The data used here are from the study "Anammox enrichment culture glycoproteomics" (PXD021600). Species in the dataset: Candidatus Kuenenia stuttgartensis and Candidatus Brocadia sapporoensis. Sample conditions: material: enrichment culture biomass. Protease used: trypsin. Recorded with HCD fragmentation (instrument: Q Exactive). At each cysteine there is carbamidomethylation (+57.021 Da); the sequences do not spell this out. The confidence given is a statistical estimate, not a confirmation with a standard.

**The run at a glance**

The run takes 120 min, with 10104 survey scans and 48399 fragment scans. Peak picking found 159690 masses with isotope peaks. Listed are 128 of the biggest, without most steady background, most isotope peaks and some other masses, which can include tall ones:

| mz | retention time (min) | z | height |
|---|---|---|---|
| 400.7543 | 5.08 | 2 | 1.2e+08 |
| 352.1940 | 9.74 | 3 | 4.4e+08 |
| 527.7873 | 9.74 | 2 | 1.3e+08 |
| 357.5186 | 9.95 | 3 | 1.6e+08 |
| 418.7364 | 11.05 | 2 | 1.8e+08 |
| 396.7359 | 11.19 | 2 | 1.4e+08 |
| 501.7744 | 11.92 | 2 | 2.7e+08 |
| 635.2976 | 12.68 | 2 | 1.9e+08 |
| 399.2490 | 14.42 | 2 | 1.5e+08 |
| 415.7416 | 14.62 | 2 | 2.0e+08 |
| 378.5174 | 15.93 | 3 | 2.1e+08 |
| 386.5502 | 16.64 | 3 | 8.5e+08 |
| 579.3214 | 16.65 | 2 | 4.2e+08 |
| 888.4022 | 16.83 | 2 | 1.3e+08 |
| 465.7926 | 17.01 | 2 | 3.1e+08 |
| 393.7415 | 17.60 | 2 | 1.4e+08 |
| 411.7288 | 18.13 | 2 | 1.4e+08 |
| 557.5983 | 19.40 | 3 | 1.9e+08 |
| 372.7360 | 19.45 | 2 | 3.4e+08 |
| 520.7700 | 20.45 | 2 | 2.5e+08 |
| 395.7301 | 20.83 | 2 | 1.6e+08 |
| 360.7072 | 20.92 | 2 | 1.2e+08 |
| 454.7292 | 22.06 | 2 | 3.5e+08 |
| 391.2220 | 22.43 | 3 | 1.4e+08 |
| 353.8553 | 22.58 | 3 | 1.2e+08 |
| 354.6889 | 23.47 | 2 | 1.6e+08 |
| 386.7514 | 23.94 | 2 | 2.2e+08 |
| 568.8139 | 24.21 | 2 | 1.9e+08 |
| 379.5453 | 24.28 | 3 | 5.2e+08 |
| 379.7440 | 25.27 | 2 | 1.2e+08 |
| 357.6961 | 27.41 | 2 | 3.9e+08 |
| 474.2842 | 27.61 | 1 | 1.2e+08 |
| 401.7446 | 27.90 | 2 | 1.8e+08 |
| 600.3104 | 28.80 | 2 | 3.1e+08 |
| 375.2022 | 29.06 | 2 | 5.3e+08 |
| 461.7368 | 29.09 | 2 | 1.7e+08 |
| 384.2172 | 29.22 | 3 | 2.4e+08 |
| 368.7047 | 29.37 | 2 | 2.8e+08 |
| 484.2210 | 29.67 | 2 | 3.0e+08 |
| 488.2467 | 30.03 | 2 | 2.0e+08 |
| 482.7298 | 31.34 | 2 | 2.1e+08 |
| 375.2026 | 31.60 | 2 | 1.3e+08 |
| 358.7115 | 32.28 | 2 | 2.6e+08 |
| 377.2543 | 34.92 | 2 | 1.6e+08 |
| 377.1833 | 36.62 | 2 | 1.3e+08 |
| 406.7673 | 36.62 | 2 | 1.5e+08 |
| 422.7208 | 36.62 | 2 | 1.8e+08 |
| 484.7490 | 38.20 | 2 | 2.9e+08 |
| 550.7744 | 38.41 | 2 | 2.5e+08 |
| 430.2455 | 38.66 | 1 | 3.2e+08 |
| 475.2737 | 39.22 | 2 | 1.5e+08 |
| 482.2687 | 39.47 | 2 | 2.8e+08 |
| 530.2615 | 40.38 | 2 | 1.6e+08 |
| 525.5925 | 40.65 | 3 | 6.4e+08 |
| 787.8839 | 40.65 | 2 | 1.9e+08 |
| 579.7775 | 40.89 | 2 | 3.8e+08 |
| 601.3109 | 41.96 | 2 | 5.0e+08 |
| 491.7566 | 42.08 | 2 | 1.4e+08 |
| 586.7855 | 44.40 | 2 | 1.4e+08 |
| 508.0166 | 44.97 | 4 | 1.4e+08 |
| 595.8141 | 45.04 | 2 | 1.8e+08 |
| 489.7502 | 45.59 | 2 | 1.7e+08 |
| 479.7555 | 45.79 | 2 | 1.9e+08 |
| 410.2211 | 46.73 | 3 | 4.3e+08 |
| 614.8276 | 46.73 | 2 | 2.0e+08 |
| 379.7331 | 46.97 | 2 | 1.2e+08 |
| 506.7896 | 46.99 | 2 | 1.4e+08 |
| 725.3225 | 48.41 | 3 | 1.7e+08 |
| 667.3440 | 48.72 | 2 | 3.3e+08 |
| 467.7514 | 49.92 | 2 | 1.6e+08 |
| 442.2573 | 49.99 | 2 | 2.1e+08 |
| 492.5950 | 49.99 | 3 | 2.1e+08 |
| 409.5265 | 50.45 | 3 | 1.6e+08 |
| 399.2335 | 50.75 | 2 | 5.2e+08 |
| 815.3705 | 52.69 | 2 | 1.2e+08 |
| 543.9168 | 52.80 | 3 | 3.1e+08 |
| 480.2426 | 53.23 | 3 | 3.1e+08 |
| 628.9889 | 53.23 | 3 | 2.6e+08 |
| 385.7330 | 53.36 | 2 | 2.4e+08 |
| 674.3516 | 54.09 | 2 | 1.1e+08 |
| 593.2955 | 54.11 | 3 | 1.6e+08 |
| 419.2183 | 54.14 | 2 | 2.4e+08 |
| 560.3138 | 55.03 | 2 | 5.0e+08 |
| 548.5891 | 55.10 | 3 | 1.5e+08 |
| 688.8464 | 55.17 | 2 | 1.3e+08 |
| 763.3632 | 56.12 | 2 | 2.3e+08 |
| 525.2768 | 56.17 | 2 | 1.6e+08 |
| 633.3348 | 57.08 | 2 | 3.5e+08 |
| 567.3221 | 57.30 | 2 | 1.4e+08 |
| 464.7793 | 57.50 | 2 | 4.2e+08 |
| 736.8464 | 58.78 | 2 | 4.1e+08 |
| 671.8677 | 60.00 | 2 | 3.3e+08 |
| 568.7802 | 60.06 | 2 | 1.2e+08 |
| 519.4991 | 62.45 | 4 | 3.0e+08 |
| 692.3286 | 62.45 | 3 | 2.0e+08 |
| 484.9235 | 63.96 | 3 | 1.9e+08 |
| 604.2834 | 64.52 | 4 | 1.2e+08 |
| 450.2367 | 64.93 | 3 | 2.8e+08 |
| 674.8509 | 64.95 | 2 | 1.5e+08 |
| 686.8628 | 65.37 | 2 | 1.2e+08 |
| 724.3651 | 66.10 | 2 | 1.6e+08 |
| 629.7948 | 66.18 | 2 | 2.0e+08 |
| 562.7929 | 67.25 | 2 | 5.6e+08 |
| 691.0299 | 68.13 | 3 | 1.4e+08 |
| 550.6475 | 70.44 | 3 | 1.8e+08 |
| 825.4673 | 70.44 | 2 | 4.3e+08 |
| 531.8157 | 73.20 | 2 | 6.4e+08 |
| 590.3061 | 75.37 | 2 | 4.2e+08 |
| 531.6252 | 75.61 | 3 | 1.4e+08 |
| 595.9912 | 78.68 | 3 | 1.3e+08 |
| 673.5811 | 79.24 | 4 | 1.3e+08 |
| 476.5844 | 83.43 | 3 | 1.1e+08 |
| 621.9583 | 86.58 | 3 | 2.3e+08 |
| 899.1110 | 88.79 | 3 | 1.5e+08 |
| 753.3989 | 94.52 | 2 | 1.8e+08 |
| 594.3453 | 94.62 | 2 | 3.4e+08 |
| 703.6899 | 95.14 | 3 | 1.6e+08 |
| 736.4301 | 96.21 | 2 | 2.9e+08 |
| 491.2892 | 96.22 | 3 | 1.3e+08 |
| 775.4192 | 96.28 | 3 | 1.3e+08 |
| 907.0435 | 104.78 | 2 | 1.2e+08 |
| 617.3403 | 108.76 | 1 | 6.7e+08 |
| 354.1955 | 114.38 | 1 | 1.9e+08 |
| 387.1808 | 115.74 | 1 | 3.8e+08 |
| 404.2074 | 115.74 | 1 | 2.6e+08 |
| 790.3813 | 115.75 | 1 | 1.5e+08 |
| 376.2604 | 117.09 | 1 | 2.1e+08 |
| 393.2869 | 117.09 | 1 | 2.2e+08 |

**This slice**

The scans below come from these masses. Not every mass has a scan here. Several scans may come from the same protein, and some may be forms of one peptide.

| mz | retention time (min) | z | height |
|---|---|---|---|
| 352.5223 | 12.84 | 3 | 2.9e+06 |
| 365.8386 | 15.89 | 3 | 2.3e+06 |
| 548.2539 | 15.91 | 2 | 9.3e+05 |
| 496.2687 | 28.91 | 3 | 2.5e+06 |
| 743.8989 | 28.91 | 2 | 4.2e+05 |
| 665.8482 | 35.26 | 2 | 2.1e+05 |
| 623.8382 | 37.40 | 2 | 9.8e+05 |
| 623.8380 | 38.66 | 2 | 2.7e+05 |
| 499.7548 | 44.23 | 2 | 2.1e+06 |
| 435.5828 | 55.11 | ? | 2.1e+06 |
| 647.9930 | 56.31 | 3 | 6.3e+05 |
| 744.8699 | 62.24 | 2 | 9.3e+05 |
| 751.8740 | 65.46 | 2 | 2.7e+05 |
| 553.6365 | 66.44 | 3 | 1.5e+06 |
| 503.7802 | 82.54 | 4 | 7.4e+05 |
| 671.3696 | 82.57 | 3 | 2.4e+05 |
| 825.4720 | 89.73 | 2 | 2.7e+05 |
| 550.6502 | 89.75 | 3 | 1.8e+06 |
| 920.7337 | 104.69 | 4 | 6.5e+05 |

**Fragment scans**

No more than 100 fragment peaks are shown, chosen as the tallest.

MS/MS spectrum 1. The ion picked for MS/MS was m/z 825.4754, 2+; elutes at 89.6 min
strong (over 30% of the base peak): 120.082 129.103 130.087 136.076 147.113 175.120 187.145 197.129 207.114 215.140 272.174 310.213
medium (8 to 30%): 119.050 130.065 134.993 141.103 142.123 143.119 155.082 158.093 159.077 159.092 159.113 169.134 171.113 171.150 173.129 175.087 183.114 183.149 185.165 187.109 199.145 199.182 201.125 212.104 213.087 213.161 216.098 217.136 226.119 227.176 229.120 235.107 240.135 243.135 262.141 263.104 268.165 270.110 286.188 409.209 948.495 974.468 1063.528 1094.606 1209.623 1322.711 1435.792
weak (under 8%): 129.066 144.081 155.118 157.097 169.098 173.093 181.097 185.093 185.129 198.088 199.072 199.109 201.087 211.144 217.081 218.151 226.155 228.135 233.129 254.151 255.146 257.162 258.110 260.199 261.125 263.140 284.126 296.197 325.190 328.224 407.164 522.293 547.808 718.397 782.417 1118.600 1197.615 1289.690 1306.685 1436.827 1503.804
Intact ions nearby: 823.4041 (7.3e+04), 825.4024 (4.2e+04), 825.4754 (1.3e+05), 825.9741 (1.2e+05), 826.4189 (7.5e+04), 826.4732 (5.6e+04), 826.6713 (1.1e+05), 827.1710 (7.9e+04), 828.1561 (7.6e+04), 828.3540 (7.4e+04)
Fragment matches: y(1)-H2O = 129.103, imm. F = 120.082, imm. Y = 136.076, b(2) = 215.140, a(2) = 187.145, y(1)-NH3 = 130.087, y(1) = 147.113, b(2)-H2O = 197.129, b(3)-H2O = 310.213, y(9) = 1094.606, y(2) = 262.141, y(10) = 1209.623, y(11) = 1322.711, y(3) = 409.209, y(12) = 1435.792, y(9)^2+ = 547.808, y(12)^2+ = 718.397, y(6) = 782.417, y(4) = 522.293, b(13) = 1503.804, b(3) = 328.224
Suggested sequence: ITLIDGVRPYLFDK [fairly high, 90%]

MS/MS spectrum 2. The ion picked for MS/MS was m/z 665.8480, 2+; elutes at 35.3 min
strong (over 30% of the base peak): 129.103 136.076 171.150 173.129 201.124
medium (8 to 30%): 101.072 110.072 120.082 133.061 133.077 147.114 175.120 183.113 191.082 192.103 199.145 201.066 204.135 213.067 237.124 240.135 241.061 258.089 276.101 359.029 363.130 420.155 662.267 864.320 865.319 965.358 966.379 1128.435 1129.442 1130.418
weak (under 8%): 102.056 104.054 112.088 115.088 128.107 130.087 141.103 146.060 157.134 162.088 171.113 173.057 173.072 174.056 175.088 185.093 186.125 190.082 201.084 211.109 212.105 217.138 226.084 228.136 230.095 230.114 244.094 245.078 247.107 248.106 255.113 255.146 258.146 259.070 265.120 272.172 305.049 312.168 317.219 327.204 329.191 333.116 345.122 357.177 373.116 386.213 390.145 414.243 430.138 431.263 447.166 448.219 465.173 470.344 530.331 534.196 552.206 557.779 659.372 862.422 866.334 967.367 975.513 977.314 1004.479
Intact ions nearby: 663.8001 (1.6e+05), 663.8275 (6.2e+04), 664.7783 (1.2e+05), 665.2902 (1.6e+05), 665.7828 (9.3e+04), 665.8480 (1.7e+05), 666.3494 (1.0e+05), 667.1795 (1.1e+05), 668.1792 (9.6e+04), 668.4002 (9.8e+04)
Fragment matches: a(2) = 171.150, y(1)-H2O = 129.103, imm. Q = 101.072, y(2) = 204.135, b(2) = 199.145, y(1) = 147.114, y(4) = 431.263, y(1)-NH3 = 130.087, b(3) = 327.204, y(3) = 317.219, imm. E = 102.056, y(6) = 659.372, y(5) = 530.331, y(10)-H2O^2+ = 557.779, y(2)-H2O = 186.125
Suggested sequence: VVQTDEEVNIGK [fairly high, 90%]

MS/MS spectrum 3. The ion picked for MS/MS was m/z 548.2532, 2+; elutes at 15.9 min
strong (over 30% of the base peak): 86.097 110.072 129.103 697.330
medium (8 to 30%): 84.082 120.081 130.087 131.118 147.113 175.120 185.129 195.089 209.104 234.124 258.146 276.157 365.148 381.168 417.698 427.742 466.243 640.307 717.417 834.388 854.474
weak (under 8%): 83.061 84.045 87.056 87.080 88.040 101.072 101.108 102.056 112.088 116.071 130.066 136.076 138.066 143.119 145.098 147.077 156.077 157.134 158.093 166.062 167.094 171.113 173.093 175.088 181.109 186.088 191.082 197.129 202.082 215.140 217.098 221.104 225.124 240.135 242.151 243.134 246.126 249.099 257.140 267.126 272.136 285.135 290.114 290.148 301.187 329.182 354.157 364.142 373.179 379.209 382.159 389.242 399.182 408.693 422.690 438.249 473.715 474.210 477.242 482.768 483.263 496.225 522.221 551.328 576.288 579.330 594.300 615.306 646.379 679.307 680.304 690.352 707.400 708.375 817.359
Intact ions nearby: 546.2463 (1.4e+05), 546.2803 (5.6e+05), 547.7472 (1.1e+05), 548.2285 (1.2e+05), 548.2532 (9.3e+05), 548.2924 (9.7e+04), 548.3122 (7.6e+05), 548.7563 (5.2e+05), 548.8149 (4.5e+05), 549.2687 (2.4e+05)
Fragment matches: imm. H = 110.072, y(6) = 697.330, y(7)^2+ = 417.698, a(2) = 234.124, y(1) = 175.120, imm. F = 120.081, y(7) = 834.388, b(3)-H2O = 381.168, y(5) = 640.307, y(4) = 477.242, imm. R-NH3 = 112.088, b(3) = 399.182, imm. Y = 136.076, y(1)-NH3 = 158.093, y(7)-H2O^2+ = 408.693, y(2)-NH3 = 272.136, a(1) = 87.056, y(6)-NH3 = 680.304, y(7)-NH3 = 817.359
Suggested sequence: NFHGYSTNR [high, 99%]
Another precursor seems to contribute: IQHASGIIEK, 2+, precursor 548.31. Ions: y(1) = 147.113, b(2) = 242.151, y(2) = 276.157, b(3) = 379.209, y(3) = 389.242, b(6) = 594.300, y(6) = 646.379, y(7) = 717.417, y(8) = 854.474

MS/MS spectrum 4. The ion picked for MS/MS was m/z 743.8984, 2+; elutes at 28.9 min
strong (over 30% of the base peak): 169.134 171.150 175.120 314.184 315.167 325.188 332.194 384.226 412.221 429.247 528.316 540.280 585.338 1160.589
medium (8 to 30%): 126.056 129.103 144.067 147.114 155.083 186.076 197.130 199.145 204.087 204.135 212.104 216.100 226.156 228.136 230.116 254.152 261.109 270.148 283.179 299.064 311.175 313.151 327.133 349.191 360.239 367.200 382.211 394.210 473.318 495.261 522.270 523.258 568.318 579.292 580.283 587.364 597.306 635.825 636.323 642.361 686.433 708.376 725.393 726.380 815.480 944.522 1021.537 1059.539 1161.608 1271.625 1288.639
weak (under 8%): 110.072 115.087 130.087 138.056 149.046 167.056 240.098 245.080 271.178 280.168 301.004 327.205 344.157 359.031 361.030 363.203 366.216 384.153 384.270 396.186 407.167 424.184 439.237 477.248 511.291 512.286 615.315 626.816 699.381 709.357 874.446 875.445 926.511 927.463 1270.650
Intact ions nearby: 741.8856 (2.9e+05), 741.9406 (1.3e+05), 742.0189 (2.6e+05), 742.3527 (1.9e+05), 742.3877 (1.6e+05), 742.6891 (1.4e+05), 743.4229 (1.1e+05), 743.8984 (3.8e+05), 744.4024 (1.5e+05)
Relative to scan 2, this peptide measures about 156.10 Da heavier. Recurring here: that scan's b(2) and b(3). Moved by the same mass: that scan's y(2) to 360.239 (y(3) here), y(3) to 473.318 (y(4) here), y(4) to 587.364 (y(5) here), y(5) to 686.433 (y(6) here), y(6) to 815.480 (y(7) here).
Fragment matches: int. VNIG = 384.226, a(2) = 171.150, y(10) = 1160.589, y(1) = 175.120, y(9) = 1059.539, y(8) = 944.522, y(11)-NH3^2+ = 636.323, b(2) = 199.145, y(7) = 815.480, y(3) = 360.239, y(6) = 686.433, y(11) = 1288.639, y(5) = 587.364, y(11)-H2O^2+ = 635.825, y(11)-NH3 = 1271.625, y(4) = 473.318, b(3) = 327.205, y(11)-H2O = 1270.650, y(8)-H2O = 926.511
Suggested sequence: VVQTDEEVNIGKR [high, 99%]

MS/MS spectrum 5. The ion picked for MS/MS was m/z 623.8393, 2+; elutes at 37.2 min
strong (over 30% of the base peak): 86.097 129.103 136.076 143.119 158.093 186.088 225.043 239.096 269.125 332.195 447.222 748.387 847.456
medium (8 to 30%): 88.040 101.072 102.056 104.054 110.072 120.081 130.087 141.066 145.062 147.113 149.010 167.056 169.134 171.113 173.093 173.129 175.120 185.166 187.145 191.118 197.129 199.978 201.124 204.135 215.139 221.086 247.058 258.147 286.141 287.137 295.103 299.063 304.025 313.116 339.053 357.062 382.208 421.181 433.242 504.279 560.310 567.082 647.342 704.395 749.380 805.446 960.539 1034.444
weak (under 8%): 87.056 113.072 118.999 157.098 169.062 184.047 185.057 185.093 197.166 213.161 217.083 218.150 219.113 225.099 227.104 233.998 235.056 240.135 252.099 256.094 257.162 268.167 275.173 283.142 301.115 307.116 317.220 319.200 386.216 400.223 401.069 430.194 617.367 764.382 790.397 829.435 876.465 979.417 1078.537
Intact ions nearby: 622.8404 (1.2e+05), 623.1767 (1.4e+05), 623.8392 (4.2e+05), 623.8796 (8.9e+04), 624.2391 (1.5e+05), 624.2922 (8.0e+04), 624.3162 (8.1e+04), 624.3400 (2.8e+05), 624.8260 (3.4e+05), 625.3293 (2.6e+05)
Fragment matches: imm. L/I = 86.097, y(1)-H2O = 129.103, b(3)-H2O = 269.125, b(2) = 186.088, a(2) = 158.093, y(4) = 447.222, y(7) = 748.387, y(3) = 332.195, y(8) = 847.456, b(3) = 287.137, y(1) = 147.113, y(6) = 647.342, b(4)-H2O = 382.208, y(5) = 560.310, y(1)-NH3 = 130.087, imm. Q = 101.072, y(9) = 960.539, int. LN(+0.98)G = 286.141, y(2)-NH3 = 258.147, int. N(+0.98)GQ = 301.115, a(1) = 87.056, y(4)-NH3 = 430.194, b(2)-NH3 = 169.062, y(2) = 275.173, y(2)-H2O = 257.162, b(4) = 400.223
Suggested sequence: NATIVTSLN(+0.98)GQK [high, 99%]

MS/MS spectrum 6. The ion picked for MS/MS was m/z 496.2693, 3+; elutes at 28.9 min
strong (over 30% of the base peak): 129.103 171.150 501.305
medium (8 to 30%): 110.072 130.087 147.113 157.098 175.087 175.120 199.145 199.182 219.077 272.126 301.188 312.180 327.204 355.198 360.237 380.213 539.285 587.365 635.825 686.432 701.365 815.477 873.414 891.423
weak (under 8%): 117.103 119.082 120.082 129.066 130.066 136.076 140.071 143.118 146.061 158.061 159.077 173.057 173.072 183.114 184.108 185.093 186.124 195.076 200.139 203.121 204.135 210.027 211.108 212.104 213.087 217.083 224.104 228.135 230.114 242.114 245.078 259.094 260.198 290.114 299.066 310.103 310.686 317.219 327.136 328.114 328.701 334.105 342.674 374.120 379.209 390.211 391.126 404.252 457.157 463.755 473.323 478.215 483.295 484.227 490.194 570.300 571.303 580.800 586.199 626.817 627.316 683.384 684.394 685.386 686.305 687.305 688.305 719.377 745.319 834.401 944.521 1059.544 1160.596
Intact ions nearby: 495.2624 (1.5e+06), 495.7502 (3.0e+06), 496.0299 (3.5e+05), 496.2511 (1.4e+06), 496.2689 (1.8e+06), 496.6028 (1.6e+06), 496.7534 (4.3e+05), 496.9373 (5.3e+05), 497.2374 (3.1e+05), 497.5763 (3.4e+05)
Same neutral mass as scan 4, at another charge and at about the same time. Shared peaks include that scan's y(3), y(4), y(5), y(6), y(7), y(8), y(9) and y(10).
Fragment matches: a(2) = 171.150, y(1) = 175.120, y(5) = 587.365, b(3) = 327.204, y(3) = 360.237, y(6) = 686.432, y(11)-H2O^2+ = 635.825, b(2) = 199.145, y(7) = 815.477, y(9) = 1059.544, y(4) = 473.323, y(8) = 944.521, y(10)^2+ = 580.800, y(10) = 1160.596, int. DEE = 374.120, y(8)-H2O^2+ = 463.755
Suggested sequence: VVQTDEEVNIGKR [high, 99%]

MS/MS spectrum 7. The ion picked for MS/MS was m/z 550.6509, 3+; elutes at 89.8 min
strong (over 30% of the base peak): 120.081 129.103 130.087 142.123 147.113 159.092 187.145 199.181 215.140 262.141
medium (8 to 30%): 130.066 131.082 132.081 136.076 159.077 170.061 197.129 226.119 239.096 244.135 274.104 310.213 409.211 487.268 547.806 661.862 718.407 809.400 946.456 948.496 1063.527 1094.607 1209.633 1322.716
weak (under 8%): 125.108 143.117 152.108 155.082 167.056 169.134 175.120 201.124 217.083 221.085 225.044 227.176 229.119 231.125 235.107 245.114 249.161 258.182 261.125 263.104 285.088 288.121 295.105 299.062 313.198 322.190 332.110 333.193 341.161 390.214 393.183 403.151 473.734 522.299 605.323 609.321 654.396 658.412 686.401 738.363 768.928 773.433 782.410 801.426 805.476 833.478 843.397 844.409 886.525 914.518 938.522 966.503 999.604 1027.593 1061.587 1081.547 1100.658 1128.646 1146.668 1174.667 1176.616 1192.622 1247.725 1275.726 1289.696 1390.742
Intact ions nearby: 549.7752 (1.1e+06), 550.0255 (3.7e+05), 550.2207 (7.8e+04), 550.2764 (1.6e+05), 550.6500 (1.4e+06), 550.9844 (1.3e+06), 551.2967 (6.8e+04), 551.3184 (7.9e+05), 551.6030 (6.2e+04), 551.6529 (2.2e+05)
The same neutral mass as scan 1, at another charge and at about the same time. Recurring here: scan 1's y(3), y(4), y(6), y(9), y(9)^2+, y(10), y(11) and y(12)^2+.
Fragment matches: a(2) = 187.145, y(1) = 147.113, b(2) = 215.140, y(1)-H2O = 129.103, imm. F = 120.081, y(2) = 262.141, y(1)-NH3 = 130.087, int. LI-CO = 199.181, b(2)-H2O = 197.129, y(9)^2+ = 547.806, y(10) = 1209.633, imm. Y = 136.076, y(3) = 409.211, y(11)^2+ = 661.862, y(9) = 1094.607, y(12)^2+ = 718.407, y(11) = 1322.716, b(3)-H2O = 310.213, y(10)^2+ = 605.323, y(13)^2+ = 768.928, y(6) = 782.410, int. FD-CO = 235.107, int. LI = 227.176, int. ID-CO = 201.124, int. FD = 263.104, int. ID = 229.119, y(2)-NH3 = 245.114, int. PY = 261.125, int. GVR = 313.198, y(4) = 522.299, b(10) = 1128.646, a(10) = 1100.658, y(7) = 938.522
Suggested sequence: ITLIDGVRPYLFDK [high, 99%]

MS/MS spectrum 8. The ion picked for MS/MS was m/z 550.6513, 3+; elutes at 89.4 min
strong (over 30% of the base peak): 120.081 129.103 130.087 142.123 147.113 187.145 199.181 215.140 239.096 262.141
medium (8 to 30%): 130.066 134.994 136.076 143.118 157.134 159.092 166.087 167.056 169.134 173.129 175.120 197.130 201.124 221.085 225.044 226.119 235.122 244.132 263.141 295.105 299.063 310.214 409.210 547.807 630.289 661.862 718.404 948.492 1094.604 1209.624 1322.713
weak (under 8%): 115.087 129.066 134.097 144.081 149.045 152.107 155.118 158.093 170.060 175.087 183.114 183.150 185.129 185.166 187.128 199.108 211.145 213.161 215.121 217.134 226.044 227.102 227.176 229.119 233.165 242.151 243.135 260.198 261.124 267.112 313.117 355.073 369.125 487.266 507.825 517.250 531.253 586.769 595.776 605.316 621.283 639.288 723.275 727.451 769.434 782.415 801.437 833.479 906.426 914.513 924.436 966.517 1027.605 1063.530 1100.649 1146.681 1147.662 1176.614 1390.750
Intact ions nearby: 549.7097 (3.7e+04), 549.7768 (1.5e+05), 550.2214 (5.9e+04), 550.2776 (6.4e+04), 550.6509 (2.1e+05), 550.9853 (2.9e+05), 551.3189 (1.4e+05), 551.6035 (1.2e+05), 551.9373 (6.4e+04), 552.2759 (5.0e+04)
Same precursor as scan 7 and at about the same time. Shared peaks include that scan's y(6), y(9), y(9)^2+, y(10), y(10)^2+, y(11), y(11)^2+ and y(12)^2+.
Fragment matches: imm. F = 120.081, a(2) = 187.145, y(1)-H2O = 129.103, b(2) = 215.140, y(1) = 147.113, y(2) = 262.141, y(1)-NH3 = 130.087, int. LI-CO = 199.181, imm. Y = 136.076, b(2)-H2O = 197.130, y(3) = 409.210, y(10) = 1209.624, int. ID-CO = 201.124, y(9)^2+ = 547.807, y(12)^2+ = 718.404, y(11)^2+ = 661.862, y(9) = 1094.604, b(3)-H2O = 310.214, y(2)-H2O = 244.132, y(11) = 1322.713, int. LI = 227.176, y(10)^2+ = 605.316, y(6) = 782.415, int. ID = 229.119, int. PY = 261.124
Suggested sequence: ITLIDGVRPYLFDK [high, 99%]

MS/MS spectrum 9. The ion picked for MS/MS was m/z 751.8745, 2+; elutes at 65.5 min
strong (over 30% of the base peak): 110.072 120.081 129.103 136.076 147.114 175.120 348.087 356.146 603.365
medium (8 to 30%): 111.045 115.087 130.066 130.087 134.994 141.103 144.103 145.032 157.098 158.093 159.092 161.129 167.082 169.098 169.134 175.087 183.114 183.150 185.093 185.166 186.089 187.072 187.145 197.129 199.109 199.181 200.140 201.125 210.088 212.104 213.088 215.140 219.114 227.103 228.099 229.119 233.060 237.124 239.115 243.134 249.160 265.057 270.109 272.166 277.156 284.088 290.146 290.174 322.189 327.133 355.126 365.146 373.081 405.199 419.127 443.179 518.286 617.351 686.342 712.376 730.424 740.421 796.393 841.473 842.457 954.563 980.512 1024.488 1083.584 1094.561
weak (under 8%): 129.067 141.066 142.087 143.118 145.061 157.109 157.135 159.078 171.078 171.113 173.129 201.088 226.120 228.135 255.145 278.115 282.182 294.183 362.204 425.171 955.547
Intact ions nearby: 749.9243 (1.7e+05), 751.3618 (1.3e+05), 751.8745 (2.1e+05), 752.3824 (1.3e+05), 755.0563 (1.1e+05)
Fragment matches: imm. Y = 136.076, y(1)-H2O = 129.103, y(1) = 147.114, b(3)-H2O = 228.099, y(1)-NH3 = 130.087, y(2) = 290.174, y(2)-H2O = 272.166, y(4) = 518.286, y(3) = 405.199, y(8) = 980.512, y(5) = 617.351, y(6) = 730.424, y(9) = 1094.561, b(2) = 145.061
Suggested sequence: GSTYNSYLVIDE(+14.02)K [fairly high, 85%] or another sequence or form [very low, 15%]

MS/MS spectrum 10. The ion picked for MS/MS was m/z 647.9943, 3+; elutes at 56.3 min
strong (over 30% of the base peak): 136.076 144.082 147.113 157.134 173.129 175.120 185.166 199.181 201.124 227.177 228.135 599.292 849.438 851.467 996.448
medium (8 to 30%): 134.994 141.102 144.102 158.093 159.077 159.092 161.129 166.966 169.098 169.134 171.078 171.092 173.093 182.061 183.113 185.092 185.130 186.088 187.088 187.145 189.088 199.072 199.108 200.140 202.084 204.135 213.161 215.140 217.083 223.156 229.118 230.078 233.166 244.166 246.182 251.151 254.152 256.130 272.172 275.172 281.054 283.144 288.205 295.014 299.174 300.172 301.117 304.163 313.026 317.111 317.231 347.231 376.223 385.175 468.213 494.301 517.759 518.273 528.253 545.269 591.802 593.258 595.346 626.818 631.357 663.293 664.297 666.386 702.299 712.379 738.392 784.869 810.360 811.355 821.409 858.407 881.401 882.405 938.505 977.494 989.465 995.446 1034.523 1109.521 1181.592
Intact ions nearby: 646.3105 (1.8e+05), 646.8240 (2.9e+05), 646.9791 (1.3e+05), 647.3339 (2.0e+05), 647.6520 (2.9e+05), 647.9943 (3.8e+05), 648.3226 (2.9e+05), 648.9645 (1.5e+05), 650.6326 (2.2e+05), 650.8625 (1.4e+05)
Fragment matches: y(1) = 175.120, a(2) = 199.181, y(5) = 599.292, b(2) = 227.177, y(7) = 849.438, y(9) = 1034.523, y(6) = 712.379, y(4) = 528.253, y(10) = 1181.592, y(14)^2+ = 784.869, int. NDA = 301.117, y(11)^2+ = 626.818, y(15)^2+ = 858.407, int. SND = 317.111, y(1)-NH3 = 158.093, y(2) = 304.163, y(9)^2+ = 517.759, y(8) = 977.494
Suggested sequence: ILFSNDAFGQHIASHER [high, 99%]

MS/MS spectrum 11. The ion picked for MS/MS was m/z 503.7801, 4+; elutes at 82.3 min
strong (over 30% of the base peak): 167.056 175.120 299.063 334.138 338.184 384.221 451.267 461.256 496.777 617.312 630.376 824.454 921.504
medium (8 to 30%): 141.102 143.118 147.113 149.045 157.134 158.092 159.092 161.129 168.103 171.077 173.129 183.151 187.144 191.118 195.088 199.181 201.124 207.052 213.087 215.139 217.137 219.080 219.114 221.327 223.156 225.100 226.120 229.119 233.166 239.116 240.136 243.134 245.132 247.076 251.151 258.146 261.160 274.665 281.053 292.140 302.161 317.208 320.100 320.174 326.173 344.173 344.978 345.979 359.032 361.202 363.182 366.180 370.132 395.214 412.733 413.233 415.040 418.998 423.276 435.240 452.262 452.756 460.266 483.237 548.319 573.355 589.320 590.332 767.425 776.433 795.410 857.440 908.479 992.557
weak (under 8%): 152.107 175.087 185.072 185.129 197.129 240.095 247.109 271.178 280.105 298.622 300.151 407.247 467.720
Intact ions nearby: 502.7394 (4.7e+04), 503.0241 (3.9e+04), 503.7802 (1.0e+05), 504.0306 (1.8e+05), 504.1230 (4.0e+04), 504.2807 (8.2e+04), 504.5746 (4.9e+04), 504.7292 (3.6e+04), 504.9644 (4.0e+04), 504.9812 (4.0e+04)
Fragment matches: b(3) = 338.184, y(8)^2+ = 461.256, y(5) = 630.376, y(6)^2+ = 384.221, b(4) = 451.267, y(1) = 175.120, y(8) = 921.504, y(7) = 824.454, y(9)^2+ = 496.777, b(3)-H2O = 320.174, imm. W = 159.092, int. SHIP = 435.240, b(2) = 201.124, b(5) = 548.319, y(3) = 460.266, y(6) = 767.425, y(7)^2+ = 412.733, a(2) = 173.129, y(1)-NH3 = 158.092, a(4) = 423.276, y(4) = 573.355, y(2)-NH3 = 344.173, y(9) = 992.557, int. PID = 326.173, y(2) = 361.202, b(7) = 776.433, int. APG = 226.120, int. PGH = 292.140, int. APGH = 363.182, b(5)^2+ = 274.665
Suggested sequence: LSHIPIDMIAPGHGIVWR [high, 99%]

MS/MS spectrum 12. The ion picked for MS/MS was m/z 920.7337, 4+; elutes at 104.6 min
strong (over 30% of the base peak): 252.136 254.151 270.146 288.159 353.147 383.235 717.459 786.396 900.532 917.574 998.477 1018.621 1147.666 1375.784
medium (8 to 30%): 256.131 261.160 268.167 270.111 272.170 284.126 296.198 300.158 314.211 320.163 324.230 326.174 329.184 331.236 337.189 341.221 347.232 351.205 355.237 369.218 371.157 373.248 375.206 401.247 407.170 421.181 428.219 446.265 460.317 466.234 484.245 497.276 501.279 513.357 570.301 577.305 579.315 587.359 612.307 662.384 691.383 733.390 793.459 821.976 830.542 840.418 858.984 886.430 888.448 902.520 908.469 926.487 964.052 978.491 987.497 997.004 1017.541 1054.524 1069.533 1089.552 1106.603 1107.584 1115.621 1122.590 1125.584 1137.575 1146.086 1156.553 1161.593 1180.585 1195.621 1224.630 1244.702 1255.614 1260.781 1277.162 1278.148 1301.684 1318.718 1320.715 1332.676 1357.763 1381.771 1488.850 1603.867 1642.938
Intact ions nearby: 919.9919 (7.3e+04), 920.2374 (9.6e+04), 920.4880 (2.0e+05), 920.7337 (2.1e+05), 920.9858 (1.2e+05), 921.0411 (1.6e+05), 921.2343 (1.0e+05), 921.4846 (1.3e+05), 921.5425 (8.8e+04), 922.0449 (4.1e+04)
Fragment matches: b(3)-H2O = 270.146, y(8) = 900.532, b(4)-H2O = 383.235, b(3) = 288.159, a(4) = 373.248, int. PAS = 256.131, y(21)^2+ = 1146.086, b(19)-NH3^2+ = 1017.541, int. PLIMD = 570.301, b(4) = 401.247, y(22)^2+ = 1195.621, y(20)^2+ = 1089.552, y(23)^2+ = 1277.162, y(5) = 577.305, int. IDP = 326.174, int. DPAS = 371.157, int. DPA = 284.126, y(6)-NH3^2+ = 337.189, y(13) = 1381.771, int. SIQ = 329.184, y(4) = 446.265, y(24)-NH3^2+ = 1332.676, int. PASIQ = 497.276, y(12) = 1244.702, int. DIA = 300.158, int. PASI = 369.218, int. LPL = 324.230, y(18)^2+ = 997.004, y(3)-NH3 = 314.211, y(21)-NH3^2+ = 1137.575, y(13)^2+ = 691.383, y(3) = 331.236
Suggested sequence: LSSLIDPASIQYVIANHVEMDHSGSLPLIMDIAK with an M+2 precursor [fairly high, 85%] or another sequence or form [very low, 15%]

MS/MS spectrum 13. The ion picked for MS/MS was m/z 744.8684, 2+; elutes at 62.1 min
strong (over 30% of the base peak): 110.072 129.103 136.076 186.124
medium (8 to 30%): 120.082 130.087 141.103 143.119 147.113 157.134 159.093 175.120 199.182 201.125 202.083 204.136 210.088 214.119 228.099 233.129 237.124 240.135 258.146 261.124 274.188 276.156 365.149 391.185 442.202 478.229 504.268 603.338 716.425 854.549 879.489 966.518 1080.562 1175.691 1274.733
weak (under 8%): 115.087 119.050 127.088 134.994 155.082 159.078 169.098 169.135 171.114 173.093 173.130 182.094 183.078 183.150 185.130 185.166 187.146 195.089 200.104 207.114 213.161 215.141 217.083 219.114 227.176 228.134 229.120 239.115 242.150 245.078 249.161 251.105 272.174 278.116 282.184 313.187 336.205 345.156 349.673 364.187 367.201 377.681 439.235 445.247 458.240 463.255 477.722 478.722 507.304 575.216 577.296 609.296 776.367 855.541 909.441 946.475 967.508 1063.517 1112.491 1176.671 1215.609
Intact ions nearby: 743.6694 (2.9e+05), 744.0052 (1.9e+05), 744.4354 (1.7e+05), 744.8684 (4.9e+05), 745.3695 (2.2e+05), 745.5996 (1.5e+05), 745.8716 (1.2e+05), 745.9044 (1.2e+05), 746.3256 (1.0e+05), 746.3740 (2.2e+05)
Compared with scan 9, this peptide measures about 14.01 Da lighter. Recurring here: that scan's y(1). Shifted by that mass: that scan's y(2) to 276.156, y(3) to 391.185, y(4) to 504.268, y(5) to 603.338, y(6) to 716.425.
Fragment matches: imm. Y = 136.076, y(1)-H2O = 129.103, b(3)-H2O = 228.099, y(3) = 391.185, y(1) = 147.113, y(2)-H2O = 258.146, y(2) = 276.156, y(4) = 504.268, y(5) = 603.338, y(9) = 1080.562, y(1)-NH3 = 130.087, int. NSYL = 478.229, y(8) = 966.518, y(6) = 716.425, int. YNS = 365.149, y(7) = 879.489, int. SYL = 364.187, int. SYLV = 463.255
Suggested sequence: GSTYNSYLVIDEK [high, 99%]

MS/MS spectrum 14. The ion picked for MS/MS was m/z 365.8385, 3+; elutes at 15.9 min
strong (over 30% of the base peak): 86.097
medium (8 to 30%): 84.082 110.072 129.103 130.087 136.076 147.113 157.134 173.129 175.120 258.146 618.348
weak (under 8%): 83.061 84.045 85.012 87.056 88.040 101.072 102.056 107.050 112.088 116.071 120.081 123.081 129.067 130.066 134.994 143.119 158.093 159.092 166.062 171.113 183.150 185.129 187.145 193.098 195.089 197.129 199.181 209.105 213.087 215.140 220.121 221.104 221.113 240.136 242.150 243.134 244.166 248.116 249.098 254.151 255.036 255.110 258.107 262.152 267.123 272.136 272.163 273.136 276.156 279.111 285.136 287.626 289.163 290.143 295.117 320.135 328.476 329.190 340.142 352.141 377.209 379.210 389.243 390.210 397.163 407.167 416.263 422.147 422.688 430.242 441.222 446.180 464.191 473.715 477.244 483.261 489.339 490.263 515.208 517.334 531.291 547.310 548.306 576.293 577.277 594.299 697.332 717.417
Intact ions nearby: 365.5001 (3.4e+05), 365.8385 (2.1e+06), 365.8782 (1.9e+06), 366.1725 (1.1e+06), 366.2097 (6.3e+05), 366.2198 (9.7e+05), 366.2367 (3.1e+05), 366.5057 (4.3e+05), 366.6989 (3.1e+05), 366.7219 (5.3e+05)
Same neutral mass as scan 3, at another charge and at about the same time. The peaks in common include that scan's y(1), y(4) and y(6).
Fragment matches: imm. H = 110.072, imm. Y = 136.076, y(1) = 175.120, y(2) = 289.163, a(1) = 87.056, y(3) = 390.210, imm. F = 120.081, y(6) = 697.332, y(4) = 477.244, y(2)-NH3 = 272.136, y(1)-NH3 = 158.093, imm. R-NH3 = 112.088
Suggested sequence: NFHGYSTNR [high, 99%]

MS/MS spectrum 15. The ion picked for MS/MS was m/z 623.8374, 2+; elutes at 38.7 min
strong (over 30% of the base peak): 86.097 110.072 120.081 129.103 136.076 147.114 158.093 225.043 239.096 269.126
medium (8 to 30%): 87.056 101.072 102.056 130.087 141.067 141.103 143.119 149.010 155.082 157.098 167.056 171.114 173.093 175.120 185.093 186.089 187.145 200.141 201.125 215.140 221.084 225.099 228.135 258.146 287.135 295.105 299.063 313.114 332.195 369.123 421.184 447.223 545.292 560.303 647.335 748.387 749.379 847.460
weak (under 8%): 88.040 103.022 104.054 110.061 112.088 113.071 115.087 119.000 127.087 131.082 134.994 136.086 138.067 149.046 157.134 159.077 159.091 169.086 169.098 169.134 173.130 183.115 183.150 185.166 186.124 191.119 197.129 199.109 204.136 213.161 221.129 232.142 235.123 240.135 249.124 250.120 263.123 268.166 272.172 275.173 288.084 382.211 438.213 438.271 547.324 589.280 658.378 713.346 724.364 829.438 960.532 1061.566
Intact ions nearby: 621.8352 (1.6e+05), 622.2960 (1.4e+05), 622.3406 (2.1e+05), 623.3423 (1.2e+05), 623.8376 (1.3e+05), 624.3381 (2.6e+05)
The same precursor as scan 5. Recurring here: that scan's y(2), y(3), y(4), y(5), y(6), y(7), y(8) and y(9).
Fragment matches: y(1)-H2O = 129.103, imm. L/I = 86.097, b(3)-H2O = 269.126, y(1) = 147.114, a(2) = 158.093, y(1)-NH3 = 130.087, b(2) = 186.089, y(4) = 447.223, y(3) = 332.195, y(8) = 847.460, y(7) = 748.387, y(6) = 647.335, imm. Q = 101.072, b(3) = 287.135, y(2)-NH3 = 258.146, a(1) = 87.056, y(5) = 560.303, b(4)-H2O = 382.211, y(2) = 275.173, y(9) = 960.532, y(8)-H2O = 829.438
Suggested sequence: NATIVTSLN(+0.98)GQK [high, 99%]

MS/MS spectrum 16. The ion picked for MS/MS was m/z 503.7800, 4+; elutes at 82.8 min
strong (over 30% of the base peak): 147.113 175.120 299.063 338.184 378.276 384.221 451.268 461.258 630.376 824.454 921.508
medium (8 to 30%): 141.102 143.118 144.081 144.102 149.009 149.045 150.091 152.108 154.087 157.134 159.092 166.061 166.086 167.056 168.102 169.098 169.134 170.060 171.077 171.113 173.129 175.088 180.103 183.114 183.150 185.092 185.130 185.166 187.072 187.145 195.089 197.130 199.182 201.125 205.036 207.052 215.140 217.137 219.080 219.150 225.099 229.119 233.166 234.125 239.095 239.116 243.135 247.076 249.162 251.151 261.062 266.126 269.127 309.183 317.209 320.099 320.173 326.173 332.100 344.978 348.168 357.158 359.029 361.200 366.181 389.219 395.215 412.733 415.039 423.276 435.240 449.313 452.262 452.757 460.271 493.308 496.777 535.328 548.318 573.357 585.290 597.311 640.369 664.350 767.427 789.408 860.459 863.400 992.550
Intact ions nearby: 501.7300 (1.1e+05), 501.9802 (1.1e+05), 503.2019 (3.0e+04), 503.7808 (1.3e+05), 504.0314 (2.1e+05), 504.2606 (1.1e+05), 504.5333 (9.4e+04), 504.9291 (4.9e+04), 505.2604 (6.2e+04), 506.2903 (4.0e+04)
The same precursor as scan 11 and at about the same time. Shared peaks include that scan's y(6), y(6)^2+, y(7), y(7)^2+, y(8), y(8)^2+, y(9) and y(9)^2+.
Fragment matches: b(3) = 338.184, y(5) = 630.376, y(8)^2+ = 461.258, y(6)^2+ = 384.221, y(8) = 921.508, b(4) = 451.268, y(1) = 175.120, y(7) = 824.454, b(2) = 201.125, y(9)^2+ = 496.777, imm. W = 159.092, b(3)-H2O = 320.173, y(7)^2+ = 412.733, int. SHIP = 435.240, y(9) = 992.550, y(3) = 460.271, y(4) = 573.357, a(2) = 173.129, y(2) = 361.200, int. PID = 326.173, a(4) = 423.276, b(2)-H2O = 183.114, y(6) = 767.427, b(5) = 548.318
Suggested sequence: LSHIPIDMIAPGHGIVWR [high, 99%]

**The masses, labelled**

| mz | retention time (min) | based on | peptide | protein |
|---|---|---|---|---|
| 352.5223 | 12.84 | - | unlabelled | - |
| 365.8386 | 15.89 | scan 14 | NFHGYSTNR | norVW |
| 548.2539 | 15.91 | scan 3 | NFHGYSTNR | norVW |
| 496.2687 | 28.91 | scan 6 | VVQTDEEVNIGKR | norVW |
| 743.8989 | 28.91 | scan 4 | VVQTDEEVNIGKR | norVW |
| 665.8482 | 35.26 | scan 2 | VVQTDEEVNIGK | norVW |
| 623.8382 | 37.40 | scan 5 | NATIVTSLN(+0.98)GQK | norVW |
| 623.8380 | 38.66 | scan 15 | NATIVTSLN(+0.98)GQK | norVW |
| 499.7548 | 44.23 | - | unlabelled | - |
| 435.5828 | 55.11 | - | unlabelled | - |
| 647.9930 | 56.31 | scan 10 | ILFSNDAFGQHIASHER | norVW |
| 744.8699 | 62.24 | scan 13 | GSTYNSYLVIDEK | norVW |
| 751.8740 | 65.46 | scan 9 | GSTYNSYLVIDE(+14.02)K | norVW |
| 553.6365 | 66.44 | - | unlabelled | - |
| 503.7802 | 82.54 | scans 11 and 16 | LSHIPIDMIAPGHGIVWR | norVW |
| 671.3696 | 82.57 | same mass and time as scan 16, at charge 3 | LSHIPIDMIAPGHGIVWR | norVW |
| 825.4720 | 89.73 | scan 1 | ITLIDGVRPYLFDK | norVW |
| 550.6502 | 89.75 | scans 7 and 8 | ITLIDGVRPYLFDK | norVW |
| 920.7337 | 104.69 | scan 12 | LSSLIDPASIQYVIANHVEMDHSGSLPLIMDIAK with an M+2 precursor | norVW |

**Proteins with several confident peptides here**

- Scans 1, 2, 3, 4, 5, 6, 7, 8, 9, 10, 11, 12, 13, 14, 15 and 16: 9 peptides of Putative nitric oxide detoxifying norVW flavorubredoxin (norVW, Q1Q1M6, Kuenenia stuttgartiensis). These scans cover residues 22-57, 62-107, 122-134, 159-175 and 211-228 of its 391 residues.